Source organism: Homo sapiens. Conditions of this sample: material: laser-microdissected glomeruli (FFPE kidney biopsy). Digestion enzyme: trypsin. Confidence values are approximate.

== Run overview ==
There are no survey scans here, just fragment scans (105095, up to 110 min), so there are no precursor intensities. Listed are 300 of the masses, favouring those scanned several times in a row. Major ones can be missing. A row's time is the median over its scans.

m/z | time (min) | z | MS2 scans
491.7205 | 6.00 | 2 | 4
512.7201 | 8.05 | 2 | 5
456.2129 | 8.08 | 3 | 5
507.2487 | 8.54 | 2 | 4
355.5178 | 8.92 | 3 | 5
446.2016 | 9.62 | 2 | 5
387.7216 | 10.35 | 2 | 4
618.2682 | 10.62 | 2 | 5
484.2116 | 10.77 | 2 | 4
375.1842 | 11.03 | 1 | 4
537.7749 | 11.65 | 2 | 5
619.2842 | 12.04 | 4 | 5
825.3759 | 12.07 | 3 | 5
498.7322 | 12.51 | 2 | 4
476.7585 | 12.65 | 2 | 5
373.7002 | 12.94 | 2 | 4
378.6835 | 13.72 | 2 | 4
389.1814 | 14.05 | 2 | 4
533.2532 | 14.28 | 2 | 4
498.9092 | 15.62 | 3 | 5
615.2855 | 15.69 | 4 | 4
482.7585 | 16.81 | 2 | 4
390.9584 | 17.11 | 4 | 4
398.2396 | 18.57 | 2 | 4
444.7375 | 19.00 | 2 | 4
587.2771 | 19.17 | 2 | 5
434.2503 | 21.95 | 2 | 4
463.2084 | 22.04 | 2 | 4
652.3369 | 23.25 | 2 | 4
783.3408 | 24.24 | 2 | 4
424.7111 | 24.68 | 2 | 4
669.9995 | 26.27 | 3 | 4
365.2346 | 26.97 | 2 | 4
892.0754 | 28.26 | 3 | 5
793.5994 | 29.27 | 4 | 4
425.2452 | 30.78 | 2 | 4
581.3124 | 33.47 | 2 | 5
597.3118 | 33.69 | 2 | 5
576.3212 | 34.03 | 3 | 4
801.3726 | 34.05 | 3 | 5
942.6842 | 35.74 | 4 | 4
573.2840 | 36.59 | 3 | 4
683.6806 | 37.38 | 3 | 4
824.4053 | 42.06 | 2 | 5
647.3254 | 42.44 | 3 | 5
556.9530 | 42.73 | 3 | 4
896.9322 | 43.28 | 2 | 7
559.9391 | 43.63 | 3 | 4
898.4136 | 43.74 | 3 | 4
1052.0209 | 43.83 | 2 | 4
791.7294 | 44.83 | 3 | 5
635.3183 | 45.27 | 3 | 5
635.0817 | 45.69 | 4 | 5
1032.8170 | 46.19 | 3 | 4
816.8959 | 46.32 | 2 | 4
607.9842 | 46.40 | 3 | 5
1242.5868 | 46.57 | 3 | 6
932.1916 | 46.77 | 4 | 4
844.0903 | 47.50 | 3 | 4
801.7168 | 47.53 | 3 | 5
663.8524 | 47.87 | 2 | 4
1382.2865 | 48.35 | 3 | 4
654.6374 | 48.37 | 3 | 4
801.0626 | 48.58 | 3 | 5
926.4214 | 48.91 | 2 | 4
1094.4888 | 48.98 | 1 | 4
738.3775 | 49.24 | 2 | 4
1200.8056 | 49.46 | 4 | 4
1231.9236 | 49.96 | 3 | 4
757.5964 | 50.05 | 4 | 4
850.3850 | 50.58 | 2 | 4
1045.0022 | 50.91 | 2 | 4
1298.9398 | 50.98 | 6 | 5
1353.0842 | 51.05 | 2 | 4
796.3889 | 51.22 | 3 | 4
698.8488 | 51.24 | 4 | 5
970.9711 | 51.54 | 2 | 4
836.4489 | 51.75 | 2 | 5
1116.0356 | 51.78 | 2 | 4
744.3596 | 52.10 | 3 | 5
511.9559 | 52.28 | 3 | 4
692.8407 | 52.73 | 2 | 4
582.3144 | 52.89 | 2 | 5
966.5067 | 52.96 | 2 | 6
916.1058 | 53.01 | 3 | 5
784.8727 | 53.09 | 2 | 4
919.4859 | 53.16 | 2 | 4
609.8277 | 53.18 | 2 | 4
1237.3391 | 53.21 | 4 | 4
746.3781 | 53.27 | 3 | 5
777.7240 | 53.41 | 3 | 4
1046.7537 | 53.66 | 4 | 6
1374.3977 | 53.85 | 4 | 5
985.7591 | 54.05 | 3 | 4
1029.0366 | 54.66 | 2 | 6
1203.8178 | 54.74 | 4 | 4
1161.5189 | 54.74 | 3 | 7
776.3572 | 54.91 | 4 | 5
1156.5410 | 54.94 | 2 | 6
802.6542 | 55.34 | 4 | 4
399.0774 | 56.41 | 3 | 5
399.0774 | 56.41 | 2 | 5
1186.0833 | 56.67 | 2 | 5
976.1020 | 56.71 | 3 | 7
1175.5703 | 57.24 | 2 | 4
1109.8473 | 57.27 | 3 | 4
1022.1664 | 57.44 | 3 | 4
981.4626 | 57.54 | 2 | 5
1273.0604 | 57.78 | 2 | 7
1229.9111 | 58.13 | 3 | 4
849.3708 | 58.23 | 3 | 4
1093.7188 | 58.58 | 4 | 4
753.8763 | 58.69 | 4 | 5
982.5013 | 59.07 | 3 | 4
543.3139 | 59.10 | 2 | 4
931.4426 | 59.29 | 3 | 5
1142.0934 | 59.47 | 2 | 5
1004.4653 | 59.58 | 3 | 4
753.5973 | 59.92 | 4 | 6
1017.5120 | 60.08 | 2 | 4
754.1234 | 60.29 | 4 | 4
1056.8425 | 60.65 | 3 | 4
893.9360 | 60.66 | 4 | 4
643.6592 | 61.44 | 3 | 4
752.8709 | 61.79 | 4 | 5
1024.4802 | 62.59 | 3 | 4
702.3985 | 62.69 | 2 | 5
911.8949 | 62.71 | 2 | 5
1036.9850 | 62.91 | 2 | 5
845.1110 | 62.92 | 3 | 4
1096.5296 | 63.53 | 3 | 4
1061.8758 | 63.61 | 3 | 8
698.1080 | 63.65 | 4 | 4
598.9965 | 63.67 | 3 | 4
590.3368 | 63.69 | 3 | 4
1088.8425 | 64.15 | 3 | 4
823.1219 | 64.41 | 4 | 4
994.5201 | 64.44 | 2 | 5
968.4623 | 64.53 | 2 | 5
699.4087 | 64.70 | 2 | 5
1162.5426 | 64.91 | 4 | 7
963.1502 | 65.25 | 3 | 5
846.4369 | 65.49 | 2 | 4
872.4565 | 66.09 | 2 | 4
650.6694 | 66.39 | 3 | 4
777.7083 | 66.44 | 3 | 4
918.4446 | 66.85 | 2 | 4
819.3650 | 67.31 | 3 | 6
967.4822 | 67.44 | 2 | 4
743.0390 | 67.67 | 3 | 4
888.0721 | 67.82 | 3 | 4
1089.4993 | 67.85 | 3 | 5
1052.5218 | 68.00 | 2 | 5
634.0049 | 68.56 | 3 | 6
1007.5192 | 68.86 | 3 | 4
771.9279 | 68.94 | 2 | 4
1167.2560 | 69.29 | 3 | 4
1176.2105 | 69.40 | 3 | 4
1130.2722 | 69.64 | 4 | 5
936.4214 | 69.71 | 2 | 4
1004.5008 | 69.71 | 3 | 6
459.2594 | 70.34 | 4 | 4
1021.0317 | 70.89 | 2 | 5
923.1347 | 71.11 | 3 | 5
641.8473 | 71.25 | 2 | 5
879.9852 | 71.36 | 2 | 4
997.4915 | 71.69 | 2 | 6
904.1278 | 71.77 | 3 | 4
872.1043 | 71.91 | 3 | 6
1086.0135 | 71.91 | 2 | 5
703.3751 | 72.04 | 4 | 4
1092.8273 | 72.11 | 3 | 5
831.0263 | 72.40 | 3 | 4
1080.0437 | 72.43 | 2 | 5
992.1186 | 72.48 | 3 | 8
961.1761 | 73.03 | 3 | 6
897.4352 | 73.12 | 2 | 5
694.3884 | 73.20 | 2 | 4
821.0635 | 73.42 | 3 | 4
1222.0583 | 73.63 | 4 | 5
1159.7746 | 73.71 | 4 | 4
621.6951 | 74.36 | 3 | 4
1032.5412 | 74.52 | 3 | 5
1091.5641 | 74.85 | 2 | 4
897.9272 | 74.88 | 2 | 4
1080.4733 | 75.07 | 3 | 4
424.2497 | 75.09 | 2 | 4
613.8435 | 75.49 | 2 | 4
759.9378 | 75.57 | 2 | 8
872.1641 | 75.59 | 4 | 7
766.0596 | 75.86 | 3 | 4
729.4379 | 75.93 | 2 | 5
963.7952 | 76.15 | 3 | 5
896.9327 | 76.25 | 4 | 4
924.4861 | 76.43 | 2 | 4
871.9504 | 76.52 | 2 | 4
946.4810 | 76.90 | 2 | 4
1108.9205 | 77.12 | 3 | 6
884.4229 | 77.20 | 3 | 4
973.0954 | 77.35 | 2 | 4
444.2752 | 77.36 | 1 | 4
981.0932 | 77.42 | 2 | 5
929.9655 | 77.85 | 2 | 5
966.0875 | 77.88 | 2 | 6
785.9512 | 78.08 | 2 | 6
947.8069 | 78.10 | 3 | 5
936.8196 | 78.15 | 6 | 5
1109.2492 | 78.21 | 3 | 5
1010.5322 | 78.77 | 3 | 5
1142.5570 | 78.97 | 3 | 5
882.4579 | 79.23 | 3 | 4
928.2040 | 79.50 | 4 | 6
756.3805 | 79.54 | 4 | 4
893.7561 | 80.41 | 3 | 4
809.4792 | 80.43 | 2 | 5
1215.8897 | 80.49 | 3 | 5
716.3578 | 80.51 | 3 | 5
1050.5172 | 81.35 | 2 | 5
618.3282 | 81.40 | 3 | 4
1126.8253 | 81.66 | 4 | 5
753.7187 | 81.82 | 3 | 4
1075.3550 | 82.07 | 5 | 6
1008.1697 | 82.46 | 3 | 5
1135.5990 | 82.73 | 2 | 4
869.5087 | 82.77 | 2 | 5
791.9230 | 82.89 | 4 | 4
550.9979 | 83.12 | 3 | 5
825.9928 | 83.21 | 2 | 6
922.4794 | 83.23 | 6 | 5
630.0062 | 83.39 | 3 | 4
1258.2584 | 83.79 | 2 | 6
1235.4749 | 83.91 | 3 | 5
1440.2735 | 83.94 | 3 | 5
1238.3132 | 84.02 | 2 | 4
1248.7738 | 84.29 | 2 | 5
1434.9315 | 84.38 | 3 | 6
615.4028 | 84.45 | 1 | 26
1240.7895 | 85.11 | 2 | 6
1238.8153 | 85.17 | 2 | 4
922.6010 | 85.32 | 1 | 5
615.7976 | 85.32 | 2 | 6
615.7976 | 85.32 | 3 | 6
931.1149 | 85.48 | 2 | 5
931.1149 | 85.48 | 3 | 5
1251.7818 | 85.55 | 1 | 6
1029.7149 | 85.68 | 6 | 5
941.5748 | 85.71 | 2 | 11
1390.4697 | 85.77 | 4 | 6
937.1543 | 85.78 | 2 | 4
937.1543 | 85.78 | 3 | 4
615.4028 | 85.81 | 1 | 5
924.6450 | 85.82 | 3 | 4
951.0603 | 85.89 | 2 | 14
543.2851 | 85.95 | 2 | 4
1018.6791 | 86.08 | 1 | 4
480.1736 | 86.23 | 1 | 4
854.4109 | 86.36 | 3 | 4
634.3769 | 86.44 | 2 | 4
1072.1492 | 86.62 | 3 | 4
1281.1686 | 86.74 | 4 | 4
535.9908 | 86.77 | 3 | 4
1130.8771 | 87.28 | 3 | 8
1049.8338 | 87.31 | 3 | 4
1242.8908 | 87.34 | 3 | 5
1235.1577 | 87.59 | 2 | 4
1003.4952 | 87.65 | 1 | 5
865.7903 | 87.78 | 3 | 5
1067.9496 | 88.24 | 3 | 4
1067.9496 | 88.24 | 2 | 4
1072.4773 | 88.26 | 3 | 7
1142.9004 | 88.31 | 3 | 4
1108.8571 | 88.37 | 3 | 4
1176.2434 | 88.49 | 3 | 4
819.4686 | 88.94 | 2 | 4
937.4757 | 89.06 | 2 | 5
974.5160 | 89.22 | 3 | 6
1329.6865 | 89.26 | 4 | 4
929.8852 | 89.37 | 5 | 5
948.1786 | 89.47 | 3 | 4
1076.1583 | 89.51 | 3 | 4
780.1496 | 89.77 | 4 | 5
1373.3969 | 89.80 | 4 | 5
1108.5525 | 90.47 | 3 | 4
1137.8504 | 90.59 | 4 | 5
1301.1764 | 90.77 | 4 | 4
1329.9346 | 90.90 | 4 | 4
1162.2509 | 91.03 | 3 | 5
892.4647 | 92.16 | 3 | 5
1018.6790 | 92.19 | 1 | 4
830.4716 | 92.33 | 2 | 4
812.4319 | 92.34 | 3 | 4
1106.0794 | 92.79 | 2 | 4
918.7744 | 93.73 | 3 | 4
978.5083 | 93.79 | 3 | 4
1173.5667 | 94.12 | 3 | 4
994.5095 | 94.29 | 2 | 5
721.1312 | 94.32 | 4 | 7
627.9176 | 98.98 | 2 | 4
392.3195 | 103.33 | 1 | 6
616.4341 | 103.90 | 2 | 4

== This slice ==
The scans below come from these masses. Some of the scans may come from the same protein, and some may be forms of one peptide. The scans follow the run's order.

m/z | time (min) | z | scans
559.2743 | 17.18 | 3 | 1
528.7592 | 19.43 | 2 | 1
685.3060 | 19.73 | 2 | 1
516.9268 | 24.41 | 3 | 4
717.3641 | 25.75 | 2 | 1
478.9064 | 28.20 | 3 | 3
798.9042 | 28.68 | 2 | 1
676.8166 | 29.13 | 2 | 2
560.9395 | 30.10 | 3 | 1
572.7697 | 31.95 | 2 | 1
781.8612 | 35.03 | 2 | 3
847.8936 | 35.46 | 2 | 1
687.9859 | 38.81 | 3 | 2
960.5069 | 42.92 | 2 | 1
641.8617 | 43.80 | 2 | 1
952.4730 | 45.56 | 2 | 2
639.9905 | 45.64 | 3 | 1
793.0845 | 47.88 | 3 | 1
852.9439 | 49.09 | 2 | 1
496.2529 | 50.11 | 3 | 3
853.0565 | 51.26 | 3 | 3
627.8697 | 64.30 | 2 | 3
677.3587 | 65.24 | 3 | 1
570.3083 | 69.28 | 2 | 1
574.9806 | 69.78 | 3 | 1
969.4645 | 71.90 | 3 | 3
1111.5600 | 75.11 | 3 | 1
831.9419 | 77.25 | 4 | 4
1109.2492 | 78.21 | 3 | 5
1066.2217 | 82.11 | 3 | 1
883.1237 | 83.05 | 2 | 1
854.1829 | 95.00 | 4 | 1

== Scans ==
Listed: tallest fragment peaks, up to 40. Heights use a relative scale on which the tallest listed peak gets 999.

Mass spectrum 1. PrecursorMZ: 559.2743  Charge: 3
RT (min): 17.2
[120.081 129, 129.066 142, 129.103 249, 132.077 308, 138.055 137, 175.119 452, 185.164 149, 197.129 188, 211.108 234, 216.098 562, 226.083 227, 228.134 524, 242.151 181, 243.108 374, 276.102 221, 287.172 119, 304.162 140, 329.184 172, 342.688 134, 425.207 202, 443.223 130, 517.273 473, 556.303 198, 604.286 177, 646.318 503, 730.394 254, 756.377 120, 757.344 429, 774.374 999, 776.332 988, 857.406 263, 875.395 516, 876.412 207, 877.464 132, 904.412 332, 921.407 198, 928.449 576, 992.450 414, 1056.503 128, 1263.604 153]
Candidates, best first:
1) VQSQLQAM[Oxidation]QENVER [confident, 99%]
Protein: Laminin subunit alpha-5 (LAMA5, O15230)
Matched peaks: 175.119 y1 | 304.162 y2 | 517.273 y4 | 646.318 y5 | 774.374 y6 | 921.407 y7 | 992.450 y8 | 228.134 b2 | 443.223 b4 | 556.303 b5 | 757.344 y6-NH3 | 857.406 y7-CH4SO | 928.449 y8-CH4SO | 1056.503 y9-CH4SO | 211.108 b2-NH3 | 287.172 a3 | 216.098 internal QS | 242.151 internal QL | 276.102 internal M[Oxidation]Q | 329.184 internal SQL

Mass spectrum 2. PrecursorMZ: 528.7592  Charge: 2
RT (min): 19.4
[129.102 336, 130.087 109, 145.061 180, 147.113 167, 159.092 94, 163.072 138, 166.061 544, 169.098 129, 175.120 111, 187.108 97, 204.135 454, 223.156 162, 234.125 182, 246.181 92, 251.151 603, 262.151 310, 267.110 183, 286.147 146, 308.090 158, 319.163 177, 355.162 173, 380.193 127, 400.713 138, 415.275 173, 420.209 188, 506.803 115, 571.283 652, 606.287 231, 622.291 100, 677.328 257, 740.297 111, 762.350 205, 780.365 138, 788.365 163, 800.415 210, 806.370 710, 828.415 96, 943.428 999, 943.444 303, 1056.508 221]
Candidates, best first:
1) IHEAWTDGK [confident, 99%]
Protein: Alpha-actinin-4 (ACTN4, O43707) (or a close relative)
Matched peaks: 147.113 y1 | 204.135 y2 | 319.163 y3 | 420.209 y4 | 606.287 y5 | 677.328 y6 | 806.370 y7 | 943.428 y8 | 251.151 b2 | 380.193 b3 | 129.102 y1-H2O | 130.087 y1-NH3 | 187.108 y2-NH3 | 788.365 y7-H2O | 223.156 a2 | 1056.508 precursor | 267.110 internal HE | 159.092 Imm-W

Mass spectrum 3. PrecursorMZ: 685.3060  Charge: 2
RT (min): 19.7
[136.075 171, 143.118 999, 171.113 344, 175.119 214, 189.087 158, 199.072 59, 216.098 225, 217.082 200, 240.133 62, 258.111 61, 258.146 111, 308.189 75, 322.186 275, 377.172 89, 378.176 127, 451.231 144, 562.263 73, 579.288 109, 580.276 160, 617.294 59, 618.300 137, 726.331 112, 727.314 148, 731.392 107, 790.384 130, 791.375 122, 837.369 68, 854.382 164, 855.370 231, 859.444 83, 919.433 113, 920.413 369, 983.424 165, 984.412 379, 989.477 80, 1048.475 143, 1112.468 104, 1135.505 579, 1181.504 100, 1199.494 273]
Candidates, best first:
1) GISQEQ[Deamidated]M[Oxidation]QEFR [possible, 50%]
2) GISQ[Deamidated]EQM[Oxidation]QEFR [unlikely, 30%]
3) GISQEQM[Oxidation]Q[Deamidated]EFR [unlikely, 20%]
The doubt is over which residue is modified.
Protein: Alpha-actinin-4 (ACTN4, O43707)
Matched peaks, taking the likeliest candidate: 175.119 y1 | 322.186 y2 | 451.231 y3 | 579.288 y4 | 726.331 y5 | 855.370 y6 | 984.412 y7 | 1112.468 y8 | 1199.494 y9 | 171.113 b2 | 258.146 b3 | 562.263 y4-NH3 | 837.369 y6-H2O | 920.413 y7-CH4SO | 1048.475 y8-CH4SO | 1135.505 y9-CH4SO | 1181.504 y9-H2O | 240.133 b3-H2O | 143.118 a2 | 216.098 internal SQ | 258.111 internal QE

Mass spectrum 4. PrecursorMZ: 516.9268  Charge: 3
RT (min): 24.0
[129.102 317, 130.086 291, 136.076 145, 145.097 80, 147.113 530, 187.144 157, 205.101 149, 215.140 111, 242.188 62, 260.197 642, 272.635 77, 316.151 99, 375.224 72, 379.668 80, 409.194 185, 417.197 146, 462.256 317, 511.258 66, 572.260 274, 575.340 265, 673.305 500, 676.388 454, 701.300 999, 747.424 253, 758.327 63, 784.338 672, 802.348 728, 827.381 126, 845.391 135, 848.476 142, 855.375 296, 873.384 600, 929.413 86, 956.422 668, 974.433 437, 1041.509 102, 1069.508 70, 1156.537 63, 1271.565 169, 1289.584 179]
Candidates, best first:
1) HRDYETATLSDIK [confident, 99%]
Protein: Alpha-actinin-4 (ACTN4, O43707)
Matched peaks: 147.113 y1 | 260.197 y2 | 375.224 y3 | 462.256 y4 | 575.340 y5 | 676.388 y6 | 747.424 y7 | 848.476 y8 | 409.194 b3 | 205.101 b3 2+ | 572.260 b4 | 701.300 b5 | 802.348 b6 | 873.384 b7 | 974.433 b8 | 1289.584 b11 | 129.102 y1-H2O | 130.086 y1-NH3 | 242.188 y2-H2O | 784.338 b6-H2O | 855.375 b7-H2O | 956.422 b8-H2O | 1069.508 b9-H2O | 1156.537 b10-H2O | 1271.565 b11-H2O | 673.305 a5 | 845.391 a7 | 187.144 internal TL-CO | 215.140 internal TL | 316.151 internal LSD | 417.197 internal TLSD | 136.076 Imm-Y

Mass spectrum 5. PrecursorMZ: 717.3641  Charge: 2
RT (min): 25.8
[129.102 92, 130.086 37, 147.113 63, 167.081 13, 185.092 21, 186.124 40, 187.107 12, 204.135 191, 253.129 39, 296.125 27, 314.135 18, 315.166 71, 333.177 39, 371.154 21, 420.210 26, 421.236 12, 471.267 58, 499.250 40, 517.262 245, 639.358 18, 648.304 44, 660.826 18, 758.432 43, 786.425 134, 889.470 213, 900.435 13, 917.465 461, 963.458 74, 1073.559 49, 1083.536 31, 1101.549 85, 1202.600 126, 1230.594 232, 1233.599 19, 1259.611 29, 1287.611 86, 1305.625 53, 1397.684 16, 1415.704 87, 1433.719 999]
Candidates, best first:
1) ISNRPAFMPSEGK [possible, 50%]
2) LSNRPAFMPSEGK [possible, 50%]
Mass alone cannot separate the I and L versions.
Protein: Alpha-actinin-4 (ACTN4, O43707) (or a close relative)
Matched peaks, taking the likeliest candidate: 147.113 y1 | 204.135 y2 | 333.177 y3 | 420.210 y4 | 517.262 y5 | 648.304 y6 | 963.458 y9 | 1233.599 y11 | 660.826 y12 2+ | 315.166 b3 | 471.267 b4 | 639.358 b6 | 786.425 b7 | 917.465 b8 | 1101.549 b10 | 1230.594 b11 | 1287.611 b12 | 129.102 y1-H2O | 130.086 y1-NH3 | 186.124 y2-H2O | 187.107 y2-NH3 | 499.250 y5-H2O | 900.435 b8-NH3 | 1083.536 b10-H2O | 758.432 a7 | 889.470 a8 | 1073.559 a10 | 1202.600 a11 | 1259.611 a12 | 1433.719 precursor | 167.081 internal PS-H2O | 185.092 internal PS | 296.125 internal PSE-H2O | 314.135 internal PSE | 371.154 internal PSEG

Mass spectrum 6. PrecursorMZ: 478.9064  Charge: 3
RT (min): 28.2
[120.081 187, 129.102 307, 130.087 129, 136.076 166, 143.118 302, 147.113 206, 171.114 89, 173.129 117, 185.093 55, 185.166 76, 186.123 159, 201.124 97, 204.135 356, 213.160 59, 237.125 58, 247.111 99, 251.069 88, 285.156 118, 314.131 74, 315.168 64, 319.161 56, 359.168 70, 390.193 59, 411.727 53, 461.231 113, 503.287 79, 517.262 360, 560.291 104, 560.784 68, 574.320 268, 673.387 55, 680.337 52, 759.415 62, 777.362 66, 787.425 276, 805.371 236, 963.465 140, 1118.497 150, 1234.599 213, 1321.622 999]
Candidates, best first:
1) ISN[Deamidated]RPAFMPSEGK [likely, 80%]
Protein: Alpha-actinin-4 (ACTN4, O43707) (or a close relative), if the peptide is right
Matched peaks: 147.113 y1 | 204.135 y2 | 517.262 y5 | 963.465 y9 | 560.291 y10 2+ | 1234.599 y11 | 1321.622 y12 | 201.124 b2 | 285.156 b5 2+ | 129.102 y1-H2O | 130.087 y1-NH3 | 186.123 y2-H2O | 315.168 y3-H2O | 777.362 y7-H2O | 173.129 a2 | 185.093 internal PS | 359.168 internal SN[Deamidated]R | 120.081 Imm-F

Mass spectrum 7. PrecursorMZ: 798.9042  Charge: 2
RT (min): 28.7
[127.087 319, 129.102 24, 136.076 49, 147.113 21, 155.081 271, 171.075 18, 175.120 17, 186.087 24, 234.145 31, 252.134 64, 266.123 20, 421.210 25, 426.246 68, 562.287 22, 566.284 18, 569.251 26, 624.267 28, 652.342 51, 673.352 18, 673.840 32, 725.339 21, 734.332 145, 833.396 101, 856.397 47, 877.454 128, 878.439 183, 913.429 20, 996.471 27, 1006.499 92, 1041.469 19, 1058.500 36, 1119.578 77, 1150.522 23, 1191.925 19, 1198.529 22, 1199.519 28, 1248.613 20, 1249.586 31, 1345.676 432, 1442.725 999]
Candidates, best first:
1) GPPPELQ[Deamidated]PQPEGPPR [likely, 65%]
2) GPPPELQPQ[Deamidated]PEGPPR [unlikely, 35%]
The doubt is over which residue is modified.
Protein: Laminin subunit alpha-5 (LAMA5, O15230)
Matched peaks, taking the likeliest candidate: 175.120 y1 | 426.246 y4 | 652.342 y6 | 877.454 y8 | 1006.499 y9 | 1119.578 y10 | 1248.613 y11 | 1345.676 y12 | 1442.725 y13 | 155.081 b2 | 252.134 b3 | 127.087 a2 | 421.210 internal PPPE | 566.284 internal PPELQ[Deamidated]

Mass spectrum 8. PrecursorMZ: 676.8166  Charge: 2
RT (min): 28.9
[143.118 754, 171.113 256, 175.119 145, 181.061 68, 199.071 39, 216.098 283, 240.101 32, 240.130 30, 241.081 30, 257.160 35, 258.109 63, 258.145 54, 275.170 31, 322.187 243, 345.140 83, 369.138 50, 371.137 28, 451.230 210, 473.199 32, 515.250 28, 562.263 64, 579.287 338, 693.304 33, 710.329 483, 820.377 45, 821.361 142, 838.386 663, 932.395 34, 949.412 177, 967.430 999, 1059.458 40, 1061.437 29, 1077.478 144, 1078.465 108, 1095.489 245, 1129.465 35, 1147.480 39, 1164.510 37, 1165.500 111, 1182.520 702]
Candidates, best first:
1) GISQEQMQEFR [confident, 99%]
Protein: Alpha-actinin-4 (ACTN4, O43707)
Matched peaks: 175.119 y1 | 322.187 y2 | 451.230 y3 | 579.287 y4 | 710.329 y5 | 838.386 y6 | 967.430 y7 | 1095.489 y8 | 1182.520 y9 | 171.113 b2 | 258.145 b3 | 515.250 b5 | 562.263 y4-NH3 | 693.304 y5-NH3 | 820.377 y6-H2O | 821.361 y6-NH3 | 949.412 y7-H2O | 1077.478 y8-H2O | 1078.465 y8-NH3 | 1164.510 y9-H2O | 1165.500 y9-NH3 | 143.118 a2 | 216.098 internal SQ | 258.109 internal QE | 345.140 internal SQE | 473.199 internal SQEQ

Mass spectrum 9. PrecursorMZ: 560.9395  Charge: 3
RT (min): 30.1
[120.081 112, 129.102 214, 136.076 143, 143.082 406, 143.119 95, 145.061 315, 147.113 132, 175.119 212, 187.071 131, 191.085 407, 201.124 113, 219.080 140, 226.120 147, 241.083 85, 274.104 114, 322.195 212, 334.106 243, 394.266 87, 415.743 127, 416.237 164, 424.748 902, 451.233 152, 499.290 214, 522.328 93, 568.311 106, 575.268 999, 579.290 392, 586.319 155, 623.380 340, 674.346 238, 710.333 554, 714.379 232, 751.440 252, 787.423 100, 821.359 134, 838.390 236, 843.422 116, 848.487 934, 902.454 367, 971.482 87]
Compared with scan 8, this peptide measures about 328.18 Da heavier. The peaks in common include that scan's y1, y3, y4, y5 and y6. Moved by the same mass: scan 8's b2 to 499.290 (b5 here), b3 to 586.319 (b6 here), b5 to 843.422 (b8 here).
Candidates, best first:
1) DAK[Methyl]GISQEQMQEFR [probable, 85%]
Protein: Alpha-actinin-4 (ACTN4, O43707)
Matched peaks: 175.119 y1 | 451.233 y3 | 226.120 y3 2+ | 579.290 y4 | 710.333 y5 | 838.390 y6 | 187.071 b2 | 499.290 b5 | 586.319 b6 | 714.379 b7 | 843.422 b8 | 971.482 b9 | 821.359 y6-NH3 | 568.311 b6-H2O | 120.081 Imm-F

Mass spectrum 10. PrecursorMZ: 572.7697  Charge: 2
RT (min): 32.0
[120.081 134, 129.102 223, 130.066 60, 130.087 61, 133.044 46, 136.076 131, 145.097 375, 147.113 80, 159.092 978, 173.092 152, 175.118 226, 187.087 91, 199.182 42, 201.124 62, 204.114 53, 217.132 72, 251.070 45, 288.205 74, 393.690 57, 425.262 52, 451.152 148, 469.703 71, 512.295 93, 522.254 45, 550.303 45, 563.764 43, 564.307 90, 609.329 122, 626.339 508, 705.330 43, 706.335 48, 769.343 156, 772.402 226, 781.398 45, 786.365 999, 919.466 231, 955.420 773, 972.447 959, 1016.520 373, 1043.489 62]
Candidates, best first:
1) TAWC[Carbamidomethyl]NSHLR [confident, 99%]
Protein: Alpha-actinin-4 (ACTN4, O43707) (or a close relative)
Matched peaks: 175.118 y1 | 288.205 y2 | 425.262 y3 | 512.295 y4 | 626.339 y5 | 786.365 y6 | 393.690 y6 2+ | 972.447 y7 | 1043.489 y8 | 522.254 y8 2+ | 173.092 b2 | 769.343 y6-NH3 | 955.420 y7-NH3 | 145.097 a2 | 563.764 precursor-H2O 2+ | 133.044 Imm-C(cam) | 159.092 Imm-W

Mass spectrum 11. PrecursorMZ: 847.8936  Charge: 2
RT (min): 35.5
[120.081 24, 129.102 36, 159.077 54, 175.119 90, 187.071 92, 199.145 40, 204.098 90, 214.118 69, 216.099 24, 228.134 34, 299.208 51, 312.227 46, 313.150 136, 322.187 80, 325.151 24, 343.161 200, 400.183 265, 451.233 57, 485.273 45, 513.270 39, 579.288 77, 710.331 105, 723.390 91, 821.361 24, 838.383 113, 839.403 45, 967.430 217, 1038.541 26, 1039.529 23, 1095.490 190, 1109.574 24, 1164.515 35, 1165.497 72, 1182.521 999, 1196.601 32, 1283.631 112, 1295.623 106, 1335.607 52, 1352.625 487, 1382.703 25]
Against scan 9, the neutral mass is about 13.98 Da heavier. The peaks in common include that scan's b2, y1, y3, y4, y5 and y6. Shifted by that mass: that scan's b5 to 513.270.
Candidates, best first:
1) DAK[Formyl]GISQEQMQEFR [probable, 90%]
Protein: Alpha-actinin-4 (ACTN4, O43707)
Matched peaks: 175.119 y1 | 322.187 y2 | 451.233 y3 | 579.288 y4 | 710.331 y5 | 838.383 y6 | 967.430 y7 | 1095.490 y8 | 1182.521 y9 | 1352.625 y11 | 187.071 b2 | 343.161 b3 | 400.183 b4 | 513.270 b5 | 821.361 y6-NH3 | 1164.515 y9-H2O | 1165.497 y9-NH3 | 1335.607 y11-NH3 | 325.151 b3-H2O | 159.077 a2 | 485.273 a5 | 214.118 internal K[Formyl]G | 216.099 internal SQ | 228.134 internal AK[Formyl] | 120.081 Imm-F

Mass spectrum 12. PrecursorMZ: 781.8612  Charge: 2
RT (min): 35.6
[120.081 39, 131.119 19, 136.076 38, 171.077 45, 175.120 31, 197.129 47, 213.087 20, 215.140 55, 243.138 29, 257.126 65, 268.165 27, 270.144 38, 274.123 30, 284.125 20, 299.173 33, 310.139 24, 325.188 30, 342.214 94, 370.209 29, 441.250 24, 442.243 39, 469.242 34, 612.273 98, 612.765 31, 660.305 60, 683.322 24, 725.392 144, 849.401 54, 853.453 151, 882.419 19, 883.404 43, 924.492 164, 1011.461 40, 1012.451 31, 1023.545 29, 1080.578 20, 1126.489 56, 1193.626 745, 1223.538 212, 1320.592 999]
Candidates, best first:
1) ELPPDQ[Deamidated]AEYC[Carbamidomethyl]IAR [probable, 85%]
Protein: Alpha-actinin-4 (ACTN4, O43707) (or a close relative)
Matched peaks: 175.120 y1 | 882.419 y7 | 1011.461 y8 | 1126.489 y9 | 1223.538 y10 | 612.273 y10 2+ | 1320.592 y11 | 243.138 b2 | 342.214 y3-NH3 | 215.140 a2 | 213.087 internal PD | 274.123 internal C[Carbamidomethyl]I | 310.139 internal PPD | 136.076 Imm-Y

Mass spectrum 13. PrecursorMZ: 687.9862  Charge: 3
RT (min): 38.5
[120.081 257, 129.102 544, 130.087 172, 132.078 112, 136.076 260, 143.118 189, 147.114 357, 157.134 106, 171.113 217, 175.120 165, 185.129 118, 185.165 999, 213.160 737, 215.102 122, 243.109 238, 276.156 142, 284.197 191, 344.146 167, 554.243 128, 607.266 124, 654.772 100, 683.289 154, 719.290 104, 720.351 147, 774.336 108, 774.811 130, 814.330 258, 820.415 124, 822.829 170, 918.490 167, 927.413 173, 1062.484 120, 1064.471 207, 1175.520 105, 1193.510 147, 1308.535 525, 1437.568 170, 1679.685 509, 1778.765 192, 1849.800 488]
Candidates, best first:
1) VLAVNQEN[Deamidated]EHLMEDYEK [confident, 99%]
Protein: Alpha-actinin-4 (ACTN4, O43707)
Matched peaks: 147.114 y1 | 276.156 y2 | 554.243 y4 | 683.289 y5 | 814.330 y6 | 927.413 y7 | 1064.471 y8 | 1193.510 y9 | 1308.535 y10 | 654.772 y10 2+ | 1437.568 y11 | 719.290 y11 2+ | 1679.685 y13 | 1778.765 y14 | 1849.800 y15 | 213.160 b2 | 284.197 b3 | 129.102 y1-H2O | 130.087 y1-NH3 | 1175.520 y9-H2O | 774.811 y12-NH3 2+ | 185.165 a2 | 143.118 internal AV-CO | 157.134 internal LA-CO | 171.113 internal AV | 185.129 internal LA | 243.109 internal NQ | 136.076 Imm-Y

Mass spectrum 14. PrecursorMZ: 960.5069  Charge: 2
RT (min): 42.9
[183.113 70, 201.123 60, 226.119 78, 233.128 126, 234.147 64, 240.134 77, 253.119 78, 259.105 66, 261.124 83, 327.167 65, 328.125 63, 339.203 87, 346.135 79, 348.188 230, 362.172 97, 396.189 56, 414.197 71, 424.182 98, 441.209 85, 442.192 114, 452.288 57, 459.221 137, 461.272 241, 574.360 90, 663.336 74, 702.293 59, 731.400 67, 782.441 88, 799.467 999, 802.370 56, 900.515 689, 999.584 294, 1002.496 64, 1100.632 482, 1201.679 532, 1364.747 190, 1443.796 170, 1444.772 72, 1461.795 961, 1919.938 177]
Candidates, best first:
1) LSGSNPYTTVTPQIINSK [confident, 99%]
Protein: Alpha-actinin-4 (ACTN4, O43707)
Matched peaks: 234.147 y2 | 348.188 y3 | 461.272 y4 | 574.360 y5 | 799.467 y7 | 900.515 y8 | 999.584 y9 | 1100.632 y10 | 1201.679 y11 | 1364.747 y12 | 1461.795 y13 | 731.400 y13 2+ | 201.123 b2 | 459.221 b5 | 782.441 y7-NH3 | 1443.796 y13-H2O | 1444.772 y13-NH3 | 183.113 b2-H2O | 240.134 b3-H2O | 327.167 b4-H2O | 441.209 b5-H2O | 442.192 b5-NH3 | 802.370 b8-H2O | 1002.496 b10-H2O | 226.119 internal PQ | 233.128 internal PY-CO | 259.105 internal GSN | 261.124 internal PY | 339.203 internal PQI | 346.135 internal SGSN | 362.172 internal PYT | 452.288 internal PQII | 663.336 internal PYTTVT

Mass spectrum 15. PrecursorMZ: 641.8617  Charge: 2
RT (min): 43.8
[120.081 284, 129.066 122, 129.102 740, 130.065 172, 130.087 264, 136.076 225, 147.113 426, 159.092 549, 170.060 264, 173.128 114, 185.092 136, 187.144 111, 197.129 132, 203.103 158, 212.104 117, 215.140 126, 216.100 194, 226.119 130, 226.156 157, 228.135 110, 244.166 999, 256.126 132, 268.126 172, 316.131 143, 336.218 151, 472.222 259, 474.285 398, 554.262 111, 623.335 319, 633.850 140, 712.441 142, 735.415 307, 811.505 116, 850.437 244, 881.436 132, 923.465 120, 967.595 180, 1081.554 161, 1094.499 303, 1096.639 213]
Candidates, best first:
1) WEK[Formyl]VQQLVPK [probable, 90%]
Protein: Alpha-actinin-4 (ACTN4, O43707)
Matched peaks: 147.113 y1 | 244.166 y2 | 712.441 y6 | 811.505 y7 | 967.595 y8 | 1096.639 y9 | 316.131 b2 | 472.222 b3 | 129.102 y1-H2O | 130.087 y1-NH3 | 226.156 y2-H2O | 554.262 b4-NH3 | 923.465 b7-NH3 | 159.092 Imm-W

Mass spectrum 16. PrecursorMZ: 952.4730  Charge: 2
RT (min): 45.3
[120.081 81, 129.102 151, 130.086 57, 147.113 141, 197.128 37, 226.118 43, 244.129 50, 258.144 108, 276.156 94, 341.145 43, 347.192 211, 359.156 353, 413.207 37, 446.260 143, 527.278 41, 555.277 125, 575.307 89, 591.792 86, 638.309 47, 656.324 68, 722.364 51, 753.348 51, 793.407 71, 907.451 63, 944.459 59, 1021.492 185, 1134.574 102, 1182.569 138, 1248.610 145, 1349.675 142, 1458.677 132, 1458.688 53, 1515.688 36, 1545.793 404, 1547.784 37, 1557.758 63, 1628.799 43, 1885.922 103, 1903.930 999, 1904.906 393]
Candidates, best first:
1) KDDPVTNLNNAFEVAEK [confident, 99%]
Protein: Alpha-actinin-4 (ACTN4, O43707)
Matched peaks: 147.113 y1 | 276.156 y2 | 347.192 y3 | 446.260 y4 | 575.307 y5 | 722.364 y6 | 793.407 y7 | 907.451 y8 | 1021.492 y9 | 1134.574 y10 | 1248.610 y11 | 1349.675 y12 | 1545.793 y14 | 244.129 b2 | 359.156 b3 | 555.277 b5 | 656.324 b6 | 1182.569 b11 | 591.792 b11 2+ | 1458.688 b13 | 1557.758 b14 | 1628.799 b15 | 129.102 y1-H2O | 130.086 y1-NH3 | 258.144 y2-H2O | 226.118 b2-H2O | 341.145 b3-H2O | 638.309 b6-H2O | 753.348 b7-NH3 | 1903.930 precursor | 197.128 internal PV | 120.081 Imm-F

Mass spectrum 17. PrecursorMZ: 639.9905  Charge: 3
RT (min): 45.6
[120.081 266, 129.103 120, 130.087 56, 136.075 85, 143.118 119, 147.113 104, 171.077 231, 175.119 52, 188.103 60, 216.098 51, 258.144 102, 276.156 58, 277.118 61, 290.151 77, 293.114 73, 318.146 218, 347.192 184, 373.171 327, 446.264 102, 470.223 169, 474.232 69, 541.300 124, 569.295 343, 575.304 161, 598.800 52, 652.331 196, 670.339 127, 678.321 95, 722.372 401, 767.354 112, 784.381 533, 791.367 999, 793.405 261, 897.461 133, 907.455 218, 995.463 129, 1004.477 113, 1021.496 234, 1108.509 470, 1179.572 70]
Candidates, best first: unidentified

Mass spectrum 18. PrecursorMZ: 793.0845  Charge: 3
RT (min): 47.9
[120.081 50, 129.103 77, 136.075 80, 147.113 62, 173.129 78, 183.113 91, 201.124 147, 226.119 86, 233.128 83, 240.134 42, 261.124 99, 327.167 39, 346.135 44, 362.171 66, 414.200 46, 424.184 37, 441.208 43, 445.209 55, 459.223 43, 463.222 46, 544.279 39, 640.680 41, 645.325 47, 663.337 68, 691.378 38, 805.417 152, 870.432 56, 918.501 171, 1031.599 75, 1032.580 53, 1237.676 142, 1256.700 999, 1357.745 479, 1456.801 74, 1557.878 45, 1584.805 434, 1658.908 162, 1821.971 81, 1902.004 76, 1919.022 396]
Compared with scan 14, this peptide measures about 457.23 Da heavier. The peaks in common include scan 14's b2 and b5. Shifted by that mass: scan 14's y2 to 691.378 (y5 here), y3 to 805.417 (y6 here), y4 to 918.501 (y7 here), y5 to 1031.599 (y8 here), y7 to 1256.700 (y10 here).
Candidates, best first:
1) LSGSNPYTTVTPQIINSK[Methyl]WEK [likely, 80%]
2) LSGSNPYTTVTPQIINSKWE[Methyl]K [unlikely, 5%]
The doubt is over which residue is modified.
Protein: Alpha-actinin-4 (ACTN4, O43707)
Matched peaks, taking the likeliest candidate: 147.113 y1 | 691.378 y5 | 805.417 y6 | 918.501 y7 | 1031.599 y8 | 1256.700 y10 | 1357.745 y11 | 1456.801 y12 | 1557.878 y13 | 1658.908 y14 | 1821.971 y15 | 1919.022 y16 | 201.124 b2 | 459.223 b5 | 129.103 y1-H2O | 445.209 y3-NH3 | 1902.004 y16-NH3 | 183.113 b2-H2O | 240.134 b3-H2O | 327.167 b4-H2O | 441.208 b5-H2O | 173.129 a2 | 226.119 internal PQ | 233.128 internal PY-CO | 261.124 internal PY | 346.135 internal SGSN | 362.171 internal PYT | 663.337 internal PYTTVT | 136.075 Imm-Y

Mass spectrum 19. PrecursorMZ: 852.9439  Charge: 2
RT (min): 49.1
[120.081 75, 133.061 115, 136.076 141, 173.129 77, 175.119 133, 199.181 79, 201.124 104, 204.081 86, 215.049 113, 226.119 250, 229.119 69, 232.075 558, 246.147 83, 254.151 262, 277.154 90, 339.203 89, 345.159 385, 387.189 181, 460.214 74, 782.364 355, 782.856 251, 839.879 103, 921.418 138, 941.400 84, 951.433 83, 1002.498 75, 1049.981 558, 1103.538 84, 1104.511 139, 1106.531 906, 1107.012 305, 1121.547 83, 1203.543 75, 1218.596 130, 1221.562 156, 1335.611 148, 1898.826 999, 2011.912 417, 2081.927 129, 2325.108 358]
Relative to scan 14, the neutral mass is about 215.13 Da lighter. The peaks in common include that scan's b2. Moved by the same mass: scan 14's y3 to 133.061 (y1 here), y4 to 246.147 (y2 here).
Candidates, best first:
1) LSGSNPYTTVTPQIIN [probable, 90%]
Protein: Alpha-actinin-4 (ACTN4, O43707)
Matched peaks: 133.061 y1 | 246.147 y2 | 201.124 b2 | 921.418 b9 | 1121.547 b11 | 1218.596 b12 | 229.119 y2-NH3 | 1002.498 b10-H2O | 1103.538 b11-H2O | 1104.511 b11-NH3 | 173.129 a2 | 136.076 Imm-Y

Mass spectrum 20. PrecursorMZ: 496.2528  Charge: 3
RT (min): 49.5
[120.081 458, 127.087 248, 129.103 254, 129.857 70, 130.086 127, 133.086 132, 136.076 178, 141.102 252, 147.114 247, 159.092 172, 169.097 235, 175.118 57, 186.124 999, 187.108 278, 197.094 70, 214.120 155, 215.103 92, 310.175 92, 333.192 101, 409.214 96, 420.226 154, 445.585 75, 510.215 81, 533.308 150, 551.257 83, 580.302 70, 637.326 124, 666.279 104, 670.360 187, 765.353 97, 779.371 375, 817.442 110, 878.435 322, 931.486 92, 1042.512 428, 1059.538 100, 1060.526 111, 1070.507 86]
Candidates, best first:
1) NVNVQ[Deamidated]NFHISWK [likely, 75%]
2) NVN[Deamidated]VQNFHISWK [unlikely, 10%]
3) NVNVQN[Deamidated]FHISWK [unlikely, 5%]
The doubt is over which residue is modified.
Protein: Alpha-actinin-4 (ACTN4, O43707)
Matched peaks, taking the likeliest candidate: 147.114 y1 | 333.192 y2 | 420.226 y3 | 533.308 y4 | 670.360 y5 | 817.442 y6 | 931.486 y7 | 1060.526 y8 | 580.302 y9 2+ | 637.326 y10 2+ | 214.120 b2 | 129.103 y1-H2O | 130.086 y1-NH3 | 1042.512 y8-H2O | 197.094 b2-NH3 | 409.214 b4-H2O | 186.124 a2 | 120.081 Imm-F | 159.092 Imm-W

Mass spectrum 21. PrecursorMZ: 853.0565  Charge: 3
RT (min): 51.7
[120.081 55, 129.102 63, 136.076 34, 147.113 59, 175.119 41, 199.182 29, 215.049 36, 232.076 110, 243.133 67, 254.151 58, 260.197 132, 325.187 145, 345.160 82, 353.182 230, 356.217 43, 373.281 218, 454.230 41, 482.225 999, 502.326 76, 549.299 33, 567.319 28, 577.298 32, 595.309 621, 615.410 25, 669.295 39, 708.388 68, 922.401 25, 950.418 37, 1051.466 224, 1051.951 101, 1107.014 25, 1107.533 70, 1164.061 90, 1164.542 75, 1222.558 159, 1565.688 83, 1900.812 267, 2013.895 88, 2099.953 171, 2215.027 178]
Candidates, best first:
1) AC[Carbamidomethyl]LISLGYDVENDRQGEAEFN[Deamidated]R [possible, 45%]
2) AC[Carbamidomethyl]LISLGYDVENDRQ[Deamidated]GEAEFNR [unlikely, 25%]
The doubt is over which residue is modified.
Protein: Alpha-actinin-4 (ACTN4, O43707), if the peptide is right
Matched peaks, taking the likeliest candidate: 175.119 y1 | 1107.533 y9 | 1222.558 y10 | 950.418 y16 2+ | 2099.953 y18 | 1107.014 y19 2+ | 232.076 b2 | 345.160 b3 | 120.081 Imm-F | 136.076 Imm-Y

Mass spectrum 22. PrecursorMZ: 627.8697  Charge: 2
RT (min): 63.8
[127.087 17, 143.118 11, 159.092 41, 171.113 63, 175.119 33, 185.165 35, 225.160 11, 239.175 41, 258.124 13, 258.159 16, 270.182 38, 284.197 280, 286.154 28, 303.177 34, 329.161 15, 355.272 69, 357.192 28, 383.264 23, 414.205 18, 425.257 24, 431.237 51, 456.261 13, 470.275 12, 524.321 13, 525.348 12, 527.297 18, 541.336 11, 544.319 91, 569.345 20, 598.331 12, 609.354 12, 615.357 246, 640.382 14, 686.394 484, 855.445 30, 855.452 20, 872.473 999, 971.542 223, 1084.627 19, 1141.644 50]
Candidates, best first:
1) LGLVWAALQGAR [confident, 99%]
Protein: Laminin subunit alpha-5 (LAMA5, O15230)
Matched peaks: 175.119 y1 | 303.177 y3 | 431.237 y4 | 544.319 y5 | 615.357 y6 | 686.394 y7 | 872.473 y8 | 971.542 y9 | 1084.627 y10 | 1141.644 y11 | 171.113 b2 | 284.197 b3 | 383.264 b4 | 569.345 b5 | 640.382 b6 | 286.154 y3-NH3 | 414.205 y4-NH3 | 527.297 y5-NH3 | 598.331 y6-NH3 | 855.445 y8-NH3 | 143.118 a2 | 355.272 a4 | 258.124 internal WA | 270.182 internal GLV | 329.161 internal WAA | 357.192 internal VWA | 456.261 internal GLVW | 470.275 internal LVWA | 159.092 Imm-W

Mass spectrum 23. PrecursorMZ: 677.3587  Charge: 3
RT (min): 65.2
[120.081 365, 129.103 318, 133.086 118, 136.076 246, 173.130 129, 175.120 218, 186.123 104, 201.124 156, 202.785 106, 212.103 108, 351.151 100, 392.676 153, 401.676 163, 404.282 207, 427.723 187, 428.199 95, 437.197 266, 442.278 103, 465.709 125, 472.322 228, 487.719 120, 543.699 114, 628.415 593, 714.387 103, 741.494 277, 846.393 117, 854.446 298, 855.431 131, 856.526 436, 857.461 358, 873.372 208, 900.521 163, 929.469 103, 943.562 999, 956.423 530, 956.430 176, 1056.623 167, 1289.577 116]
Against scan 4, the neutral mass is about 481.30 Da heavier. Shared peaks include that scan's b7 and b11. Shifted by that mass: that scan's y1 to 628.415 (y5 here), y2 to 741.494 (y6 here), y3 to 856.526 (y7 here), y4 to 943.562 (y8 here), y5 to 1056.623 (y9 here).
Candidates, best first:
1) HRDYETATLSDIK[Formyl]ALIR [probable, 90%]
Protein: Alpha-actinin-4 (ACTN4, O43707)
Matched peaks: 175.120 y1 | 472.322 y4 | 628.415 y5 | 741.494 y6 | 856.526 y7 | 943.562 y8 | 1056.623 y9 | 351.151 b5 2+ | 401.676 b6 2+ | 873.372 b7 | 437.197 b7 2+ | 487.719 b8 2+ | 1289.577 b11 | 392.676 b6-H2O 2+ | 428.199 b7-H2O 2+ | 956.423 b8-H2O | 173.130 internal LS-CO | 201.124 internal LS | 136.076 Imm-Y

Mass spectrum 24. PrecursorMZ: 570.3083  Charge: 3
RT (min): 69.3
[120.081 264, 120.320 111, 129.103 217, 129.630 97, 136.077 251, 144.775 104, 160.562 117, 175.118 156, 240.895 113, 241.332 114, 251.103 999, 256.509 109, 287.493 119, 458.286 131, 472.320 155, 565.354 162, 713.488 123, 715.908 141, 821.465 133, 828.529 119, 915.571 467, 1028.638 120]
Candidates, best first:
1) DYETATLSDIKALIR [confident, 99%]
Protein: Alpha-actinin-4 (ACTN4, O43707)
Matched peaks: 175.118 y1 | 472.320 y4 | 828.529 y7 | 915.571 y8 | 458.286 y8 2+ | 1028.638 y9 | 565.354 y10 2+ | 715.908 y13 2+ | 251.103 a2 | 136.077 Imm-Y

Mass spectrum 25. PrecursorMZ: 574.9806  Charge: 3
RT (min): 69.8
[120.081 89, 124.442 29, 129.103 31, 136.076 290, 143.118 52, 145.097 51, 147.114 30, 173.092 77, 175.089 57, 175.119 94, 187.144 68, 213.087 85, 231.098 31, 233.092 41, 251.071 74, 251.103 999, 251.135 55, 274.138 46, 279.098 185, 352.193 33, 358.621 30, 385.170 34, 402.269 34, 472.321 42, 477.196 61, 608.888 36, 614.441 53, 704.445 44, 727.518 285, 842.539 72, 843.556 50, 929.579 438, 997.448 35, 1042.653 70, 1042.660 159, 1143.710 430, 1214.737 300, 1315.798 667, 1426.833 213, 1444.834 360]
Compared with scan 24, the neutral mass is about 14.02 Da heavier. Recurring here: that scan's y1 and y4. Shifted by that mass: scan 24's y7 to 842.539, y8 to 929.579, y9 to 1042.660.
Candidates, best first:
1) DYETATLSDIK[Methyl]ALIR [probable, 90%]
Protein: Alpha-actinin-4 (ACTN4, O43707)
Matched peaks: 175.119 y1 | 472.321 y4 | 614.441 y5 | 727.518 y6 | 842.539 y7 | 929.579 y8 | 1042.660 y9 | 1143.710 y10 | 1214.737 y11 | 1315.798 y12 | 1444.834 y13 | 279.098 b2 | 1426.833 y13-H2O | 251.103 a2 | 145.097 internal TA-CO | 173.092 internal TA | 213.087 internal ET-H2O | 231.098 internal ET | 274.138 internal TAT | 136.076 Imm-Y

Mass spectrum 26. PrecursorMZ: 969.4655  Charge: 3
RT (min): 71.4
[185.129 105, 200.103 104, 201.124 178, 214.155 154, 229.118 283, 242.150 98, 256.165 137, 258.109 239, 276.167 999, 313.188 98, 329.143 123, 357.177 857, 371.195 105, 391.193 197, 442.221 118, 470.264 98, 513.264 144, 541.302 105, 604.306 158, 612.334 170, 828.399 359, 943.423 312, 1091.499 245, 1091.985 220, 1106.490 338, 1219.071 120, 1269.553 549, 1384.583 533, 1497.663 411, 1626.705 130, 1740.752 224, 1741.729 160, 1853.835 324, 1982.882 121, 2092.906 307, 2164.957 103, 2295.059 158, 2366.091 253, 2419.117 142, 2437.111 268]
Candidates, best first:
1) VEQIAAIAQELNELDYYDSHNVN[Deamidated]TR [confident, 99%]
Protein: Alpha-actinin-4 (ACTN4, O43707)
Matched peaks: 276.167 y2 | 391.193 y3 | 604.306 y5 | 828.399 y7 | 943.423 y8 | 1106.490 y9 | 1269.553 y10 | 1384.583 y11 | 1497.663 y12 | 1626.705 y13 | 1740.752 y14 | 1853.835 y15 | 1982.882 y16 | 1091.499 y18 2+ | 2295.059 y19 | 2366.091 y20 | 2437.111 y21 | 1219.071 y21 2+ | 229.118 b2 | 357.177 b3 | 470.264 b4 | 541.302 b5 | 612.334 b6 | 2092.906 y17-H2O | 2164.957 y18-NH3 | 2419.117 y21-H2O | 201.124 a2 | 185.129 internal IA | 200.103 internal AQ | 214.155 internal QI-CO | 242.150 internal QI | 256.165 internal IAA | 258.109 internal EQ | 313.188 internal QIA | 371.195 internal EQI

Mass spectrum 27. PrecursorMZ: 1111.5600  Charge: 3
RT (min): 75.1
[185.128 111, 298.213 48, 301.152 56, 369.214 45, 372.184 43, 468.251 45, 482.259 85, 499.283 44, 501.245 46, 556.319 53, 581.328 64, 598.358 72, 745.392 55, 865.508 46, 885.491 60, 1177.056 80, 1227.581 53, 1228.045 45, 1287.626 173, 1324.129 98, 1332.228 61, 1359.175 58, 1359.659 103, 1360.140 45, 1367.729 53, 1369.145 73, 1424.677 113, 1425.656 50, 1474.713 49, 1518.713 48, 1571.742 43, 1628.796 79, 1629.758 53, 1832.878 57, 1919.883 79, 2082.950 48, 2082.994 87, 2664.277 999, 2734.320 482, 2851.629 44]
Candidates, best first:
1) LALSNVAPLTGNVYSGFGFHSAQ[Deamidated]DSALLYYR [probable, 90%]
Protein: Laminin subunit alpha-5 (LAMA5, O15230)
Matched peaks: 501.245 y3 | 885.491 y7 | 1287.626 y11 | 1424.677 y12 | 1571.742 y13 | 1628.796 y14 | 1832.878 y16 | 1919.883 y17 | 2082.950 y18 | 1177.056 y21 2+ | 1227.581 y22 2+ | 2664.277 y24 | 1474.713 y27 2+ | 185.128 b2 | 298.213 b3 | 499.283 b5 | 598.358 b6 | 1324.129 y24-NH3 2+ | 1359.175 y25-H2O 2+ | 1359.659 y25-NH3 2+ | 482.259 b5-NH3 | 581.328 b6-NH3 | 301.152 internal SNV | 369.214 internal PLTG

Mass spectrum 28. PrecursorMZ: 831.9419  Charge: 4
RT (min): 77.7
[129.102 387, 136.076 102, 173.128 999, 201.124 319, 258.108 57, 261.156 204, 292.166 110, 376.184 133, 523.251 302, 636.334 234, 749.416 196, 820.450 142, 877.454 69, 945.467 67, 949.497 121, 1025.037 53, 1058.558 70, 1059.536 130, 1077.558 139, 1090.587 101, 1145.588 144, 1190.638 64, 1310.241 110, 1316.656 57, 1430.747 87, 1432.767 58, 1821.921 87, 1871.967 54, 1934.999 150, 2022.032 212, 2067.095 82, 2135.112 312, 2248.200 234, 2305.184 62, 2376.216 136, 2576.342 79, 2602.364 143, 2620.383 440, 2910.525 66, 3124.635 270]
Candidates, best first:
1) SIVDYKPNLDLLEQQHQLIQEALIFDNK [confident, 99%]
Protein: Alpha-actinin-4 (ACTN4, O43707)
Matched peaks: 261.156 y2 | 376.184 y3 | 523.251 y4 | 636.334 y5 | 749.416 y6 | 820.450 y7 | 949.497 y8 | 1077.558 y9 | 1190.638 y10 | 2067.095 y17 | 1090.587 y18 2+ | 2910.525 y24 | 3124.635 y26 | 201.124 b2 | 1145.588 b10 | 2022.032 b17 | 2135.112 b18 | 2248.200 b19 | 2576.342 b22 | 129.102 y1-H2O | 1059.536 y9-H2O | 1025.037 y17-H2O 2+ | 2602.364 y22-NH3 | 173.128 a2 | 258.108 internal EQ | 292.166 internal YK | 136.076 Imm-Y

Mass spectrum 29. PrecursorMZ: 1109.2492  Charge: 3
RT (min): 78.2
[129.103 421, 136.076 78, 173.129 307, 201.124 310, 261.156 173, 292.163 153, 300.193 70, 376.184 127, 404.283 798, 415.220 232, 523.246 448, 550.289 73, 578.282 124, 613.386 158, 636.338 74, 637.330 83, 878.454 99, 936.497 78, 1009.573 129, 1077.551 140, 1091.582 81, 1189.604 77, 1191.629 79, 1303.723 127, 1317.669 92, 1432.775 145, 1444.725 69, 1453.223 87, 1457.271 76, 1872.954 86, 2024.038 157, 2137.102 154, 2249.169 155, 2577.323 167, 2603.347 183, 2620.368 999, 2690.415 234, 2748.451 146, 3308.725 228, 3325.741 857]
Compared with scan 28, the neutral mass is about 0.99 Da heavier. Shared peaks include scan 28's b2, y2, y3, y4, y5 and y9. Moved by the same mass: scan 28's b19 to 2249.169, b22 to 2577.323.
Candidates, best first:
1) SIVDYKPNLDLLEQQHQ[Deamidated]LIQEALIFDNK [likely, 75%]
Protein: Alpha-actinin-4 (ACTN4, O43707), if the peptide is right
Matched peaks: 261.156 y2 | 376.184 y3 | 523.246 y4 | 636.338 y5 | 1077.551 y9 | 1303.723 y11 | 1432.775 y12 | 2620.368 y22 | 2748.451 y23 | 201.124 b2 | 300.193 b3 | 415.220 b4 | 578.282 b5 | 2249.169 b19 | 2577.323 b22 | 2690.415 b23 | 129.103 y1-H2O | 2603.347 y22-NH3 | 173.129 a2 | 550.289 a5 | 3325.741 precursor | 292.163 internal YK | 136.076 Imm-Y

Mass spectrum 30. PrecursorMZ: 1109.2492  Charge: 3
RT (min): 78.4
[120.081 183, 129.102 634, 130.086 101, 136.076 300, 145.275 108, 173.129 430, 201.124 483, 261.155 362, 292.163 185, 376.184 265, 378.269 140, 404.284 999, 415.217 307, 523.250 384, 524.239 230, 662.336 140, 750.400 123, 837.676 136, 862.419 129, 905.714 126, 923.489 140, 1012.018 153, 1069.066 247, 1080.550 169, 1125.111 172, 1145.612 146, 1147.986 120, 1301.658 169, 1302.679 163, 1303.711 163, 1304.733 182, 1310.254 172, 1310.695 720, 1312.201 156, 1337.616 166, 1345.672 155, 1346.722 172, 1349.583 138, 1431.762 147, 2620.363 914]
Candidates, best first:
1) SIVDYKPN[Deamidated]LDLLEQQHQLIQEALIFDNK [unlikely, 35%]
2) SIVDYKPNLDLLEQ[Deamidated]QHQLIQEALIFDNK [unlikely, 20%]
3) SIVDYKPNLDLLEQQ[Deamidated]HQLIQEALIFDNK [unlikely, 20%]
4) SIVDYKPNLDLLEQQHQ[Deamidated]LIQEALIFDNK [unlikely, 5%]
The doubt is over which residue is modified.
Protein: Alpha-actinin-4 (ACTN4, O43707)
Matched peaks, taking the likeliest candidate: 261.155 y2 | 376.184 y3 | 523.250 y4 | 1303.711 y11 | 1431.762 y12 | 2620.363 y22 | 1310.695 y22 2+ | 201.124 b2 | 415.217 b4 | 1012.018 b17 2+ | 1125.111 b19 2+ | 129.102 y1-H2O | 130.086 y1-NH3 | 1301.658 y22-H2O 2+ | 173.129 a2 | 292.163 internal YK | 120.081 Imm-F | 136.076 Imm-Y

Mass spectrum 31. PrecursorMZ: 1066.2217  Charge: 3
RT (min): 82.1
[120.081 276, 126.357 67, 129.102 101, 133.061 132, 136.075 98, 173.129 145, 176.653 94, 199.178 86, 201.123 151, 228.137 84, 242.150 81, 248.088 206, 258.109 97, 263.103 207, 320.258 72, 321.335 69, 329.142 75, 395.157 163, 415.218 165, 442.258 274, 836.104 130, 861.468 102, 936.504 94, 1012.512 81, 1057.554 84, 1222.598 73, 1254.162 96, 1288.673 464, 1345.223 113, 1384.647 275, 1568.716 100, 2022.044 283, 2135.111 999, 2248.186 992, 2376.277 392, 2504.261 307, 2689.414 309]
Compared with scan 28, this peptide measures about 128.10 Da lighter. Recurring here: scan 28's b2, b17, b18 and b19. Shifted by that mass: that scan's y2 to 133.061 (y1 here), y3 to 248.088 (y2 here), y4 to 395.157 (y3 here).
Candidates, best first:
1) SIVDYKPNLDLLEQQHQLIQEALIFDN [probable, 90%]
Protein: Alpha-actinin-4 (ACTN4, O43707)
Matched peaks: 133.061 y1 | 248.088 y2 | 395.157 y3 | 201.123 b2 | 415.218 b4 | 2022.044 b17 | 2135.111 b18 | 2248.186 b19 | 2376.277 b20 | 1288.673 b22 2+ | 2689.414 b23 | 1345.223 b23 2+ | 173.129 a2 | 242.150 internal QL | 258.109 internal EQ | 263.103 internal FD | 120.081 Imm-F | 136.075 Imm-Y

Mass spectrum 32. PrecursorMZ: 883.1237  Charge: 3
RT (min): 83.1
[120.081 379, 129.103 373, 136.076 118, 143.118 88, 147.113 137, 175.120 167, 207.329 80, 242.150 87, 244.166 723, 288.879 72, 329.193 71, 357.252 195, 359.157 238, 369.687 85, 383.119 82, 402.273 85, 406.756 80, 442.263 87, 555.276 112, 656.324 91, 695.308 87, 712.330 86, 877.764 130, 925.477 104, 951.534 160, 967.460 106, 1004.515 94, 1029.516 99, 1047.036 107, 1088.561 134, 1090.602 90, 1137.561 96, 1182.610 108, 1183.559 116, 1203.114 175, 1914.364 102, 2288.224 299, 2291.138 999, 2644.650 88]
Candidates, best first:
1) KDDPVTNLNNAFEVAEK[Methyl]YLDIPK [unlikely, 25%]
2) KDDPVTNLNNAFEVAE[Methyl]KYLDIPK [unlikely, 5%]
The doubt is over which residue is modified.
Protein: Alpha-actinin-4 (ACTN4, O43707), if the peptide is right
Matched peaks, taking the likeliest candidate: 147.113 y1 | 244.166 y2 | 357.252 y3 | 1090.602 y9 | 1047.036 y18 2+ | 359.157 b3 | 555.276 b5 | 656.324 b6 | 1088.561 b19 2+ | 2291.138 b20 | 129.103 y1-H2O | 1137.561 b20-NH3 2+ | 120.081 Imm-F | 136.076 Imm-Y

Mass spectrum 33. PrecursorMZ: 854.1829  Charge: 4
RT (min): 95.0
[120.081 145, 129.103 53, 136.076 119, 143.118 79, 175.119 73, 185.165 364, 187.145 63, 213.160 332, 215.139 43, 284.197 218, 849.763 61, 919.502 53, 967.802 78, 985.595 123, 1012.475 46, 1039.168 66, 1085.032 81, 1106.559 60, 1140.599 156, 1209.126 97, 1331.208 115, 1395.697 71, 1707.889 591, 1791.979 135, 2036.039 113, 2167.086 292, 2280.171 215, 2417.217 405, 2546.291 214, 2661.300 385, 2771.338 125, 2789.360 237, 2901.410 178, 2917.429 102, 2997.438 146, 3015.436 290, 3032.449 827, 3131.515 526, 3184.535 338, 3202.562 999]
Compared with scan 13, the neutral mass is about 1351.77 Da heavier. The peaks in common include scan 13's b2 and b3. Shifted by that mass: scan 13's y11 to 2789.360 (y22 here).
Candidates, best first:
1) VLAVNQENEHLMEDYEKLASDLLEWIRR [probable, 90%]
Protein: Alpha-actinin-4 (ACTN4, O43707)
Matched peaks: 175.119 y1 | 985.595 y7 | 1791.979 y14 | 2036.039 y16 | 2167.086 y17 | 2280.171 y18 | 1140.599 y18 2+ | 2417.217 y19 | 1209.126 y19 2+ | 2546.291 y20 | 2789.360 y22 | 2917.429 y23 | 213.160 b2 | 284.197 b3 | 2771.338 y22-H2O | 3184.535 y26-NH3 | 185.165 a2 | 136.076 Imm-Y

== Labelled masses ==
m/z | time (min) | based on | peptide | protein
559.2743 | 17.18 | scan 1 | VQSQLQAM[Oxidation]QENVER | LAMA5
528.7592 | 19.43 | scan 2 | IHEAWTDGK | ACTN4 (or a close relative)
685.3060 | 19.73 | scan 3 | GISQEQ[Deamidated]M[Oxidation]QEFR (site uncertain) | ACTN4
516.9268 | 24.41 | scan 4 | HRDYETATLSDIK | ACTN4
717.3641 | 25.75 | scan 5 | ISNRPAFMPSEGK (I or L uncertain) | ACTN4 (or a close relative)
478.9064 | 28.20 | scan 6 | ISN[Deamidated]RPAFMPSEGK (uncertain) | ACTN4 (or a close relative), if the peptide is right
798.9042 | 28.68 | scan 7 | GPPPELQ[Deamidated]PQPEGPPR (site uncertain) | LAMA5
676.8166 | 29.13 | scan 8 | GISQEQMQEFR | ACTN4
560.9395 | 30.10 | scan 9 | DAK[Methyl]GISQEQMQEFR | ACTN4
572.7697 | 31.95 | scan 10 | TAWC[Carbamidomethyl]NSHLR | ACTN4 (or a close relative)
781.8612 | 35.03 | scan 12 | ELPPDQ[Deamidated]AEYC[Carbamidomethyl]IAR | ACTN4 (or a close relative)
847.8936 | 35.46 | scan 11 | DAK[Formyl]GISQEQMQEFR | ACTN4
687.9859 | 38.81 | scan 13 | VLAVNQEN[Deamidated]EHLMEDYEK | ACTN4
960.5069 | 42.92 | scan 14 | LSGSNPYTTVTPQIINSK | ACTN4
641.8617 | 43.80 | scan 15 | WEK[Formyl]VQQLVPK | ACTN4
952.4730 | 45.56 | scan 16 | KDDPVTNLNNAFEVAEK | ACTN4
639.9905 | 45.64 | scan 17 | unknown | -
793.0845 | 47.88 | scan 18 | LSGSNPYTTVTPQIINSK[Methyl]WEK (site uncertain) | ACTN4
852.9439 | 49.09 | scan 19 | LSGSNPYTTVTPQIIN | ACTN4
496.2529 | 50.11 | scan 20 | NVNVQ[Deamidated]NFHISWK (site uncertain) | ACTN4
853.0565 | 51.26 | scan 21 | AC[Carbamidomethyl]LISLGYDVENDRQGEAEFN[Deamidated]R (only a guess) | ACTN4, if the peptide is right
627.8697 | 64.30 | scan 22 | LGLVWAALQGAR | LAMA5
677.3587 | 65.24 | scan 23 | HRDYETATLSDIK[Formyl]ALIR | ACTN4
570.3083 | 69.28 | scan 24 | DYETATLSDIKALIR | ACTN4
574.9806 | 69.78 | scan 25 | DYETATLSDIK[Methyl]ALIR | ACTN4
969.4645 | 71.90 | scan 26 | VEQIAAIAQELNELDYYDSHNVN[Deamidated]TR | ACTN4
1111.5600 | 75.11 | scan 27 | LALSNVAPLTGNVYSGFGFHSAQ[Deamidated]DSALLYYR | LAMA5
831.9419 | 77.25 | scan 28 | SIVDYKPNLDLLEQQHQLIQEALIFDNK | ACTN4
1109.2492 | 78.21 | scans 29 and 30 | SIVDYKPNLDLLEQQHQ[Deamidated]LIQEALIFDNK (uncertain) | ACTN4, if the peptide is right
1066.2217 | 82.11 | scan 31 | SIVDYKPNLDLLEQQHQLIQEALIFDN | ACTN4
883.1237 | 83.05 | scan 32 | KDDPVTNLNNAFEVAEK[Methyl]YLDIPK (only a guess) | ACTN4, if the peptide is right
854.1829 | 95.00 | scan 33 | VLAVNQENEHLMEDYEKLASDLLEWIRR | ACTN4

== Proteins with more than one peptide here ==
- Scans 1, 7, 22 and 27: 4 peptides of Laminin subunit alpha-5 (LAMA5, O15230). These scans cover residues 2583-2594, 2646-2659, 3135-3165 and 3229-3243 of its 3695 residues.
- Scans 2, 3, 4, 5, 8, 9, 10, 11, 12, 13, 14, 15, 16, 18, 19, 20, 23, 24, 25, 26, 28, 30, 31 and 33: 20 peptides of Alpha-actinin-4 (ACTN4, O43707). These scans cover residues 57-65, 182-193, 217-233, 284-311, 366-378, 424-432, 438-454, 470-494, 605-632, 696-723, 758-771 and 870-882 of its 911 residues. 4 of the peptides could also come from a close relative. Scans 6, 21, 29 and 32 may belong here too.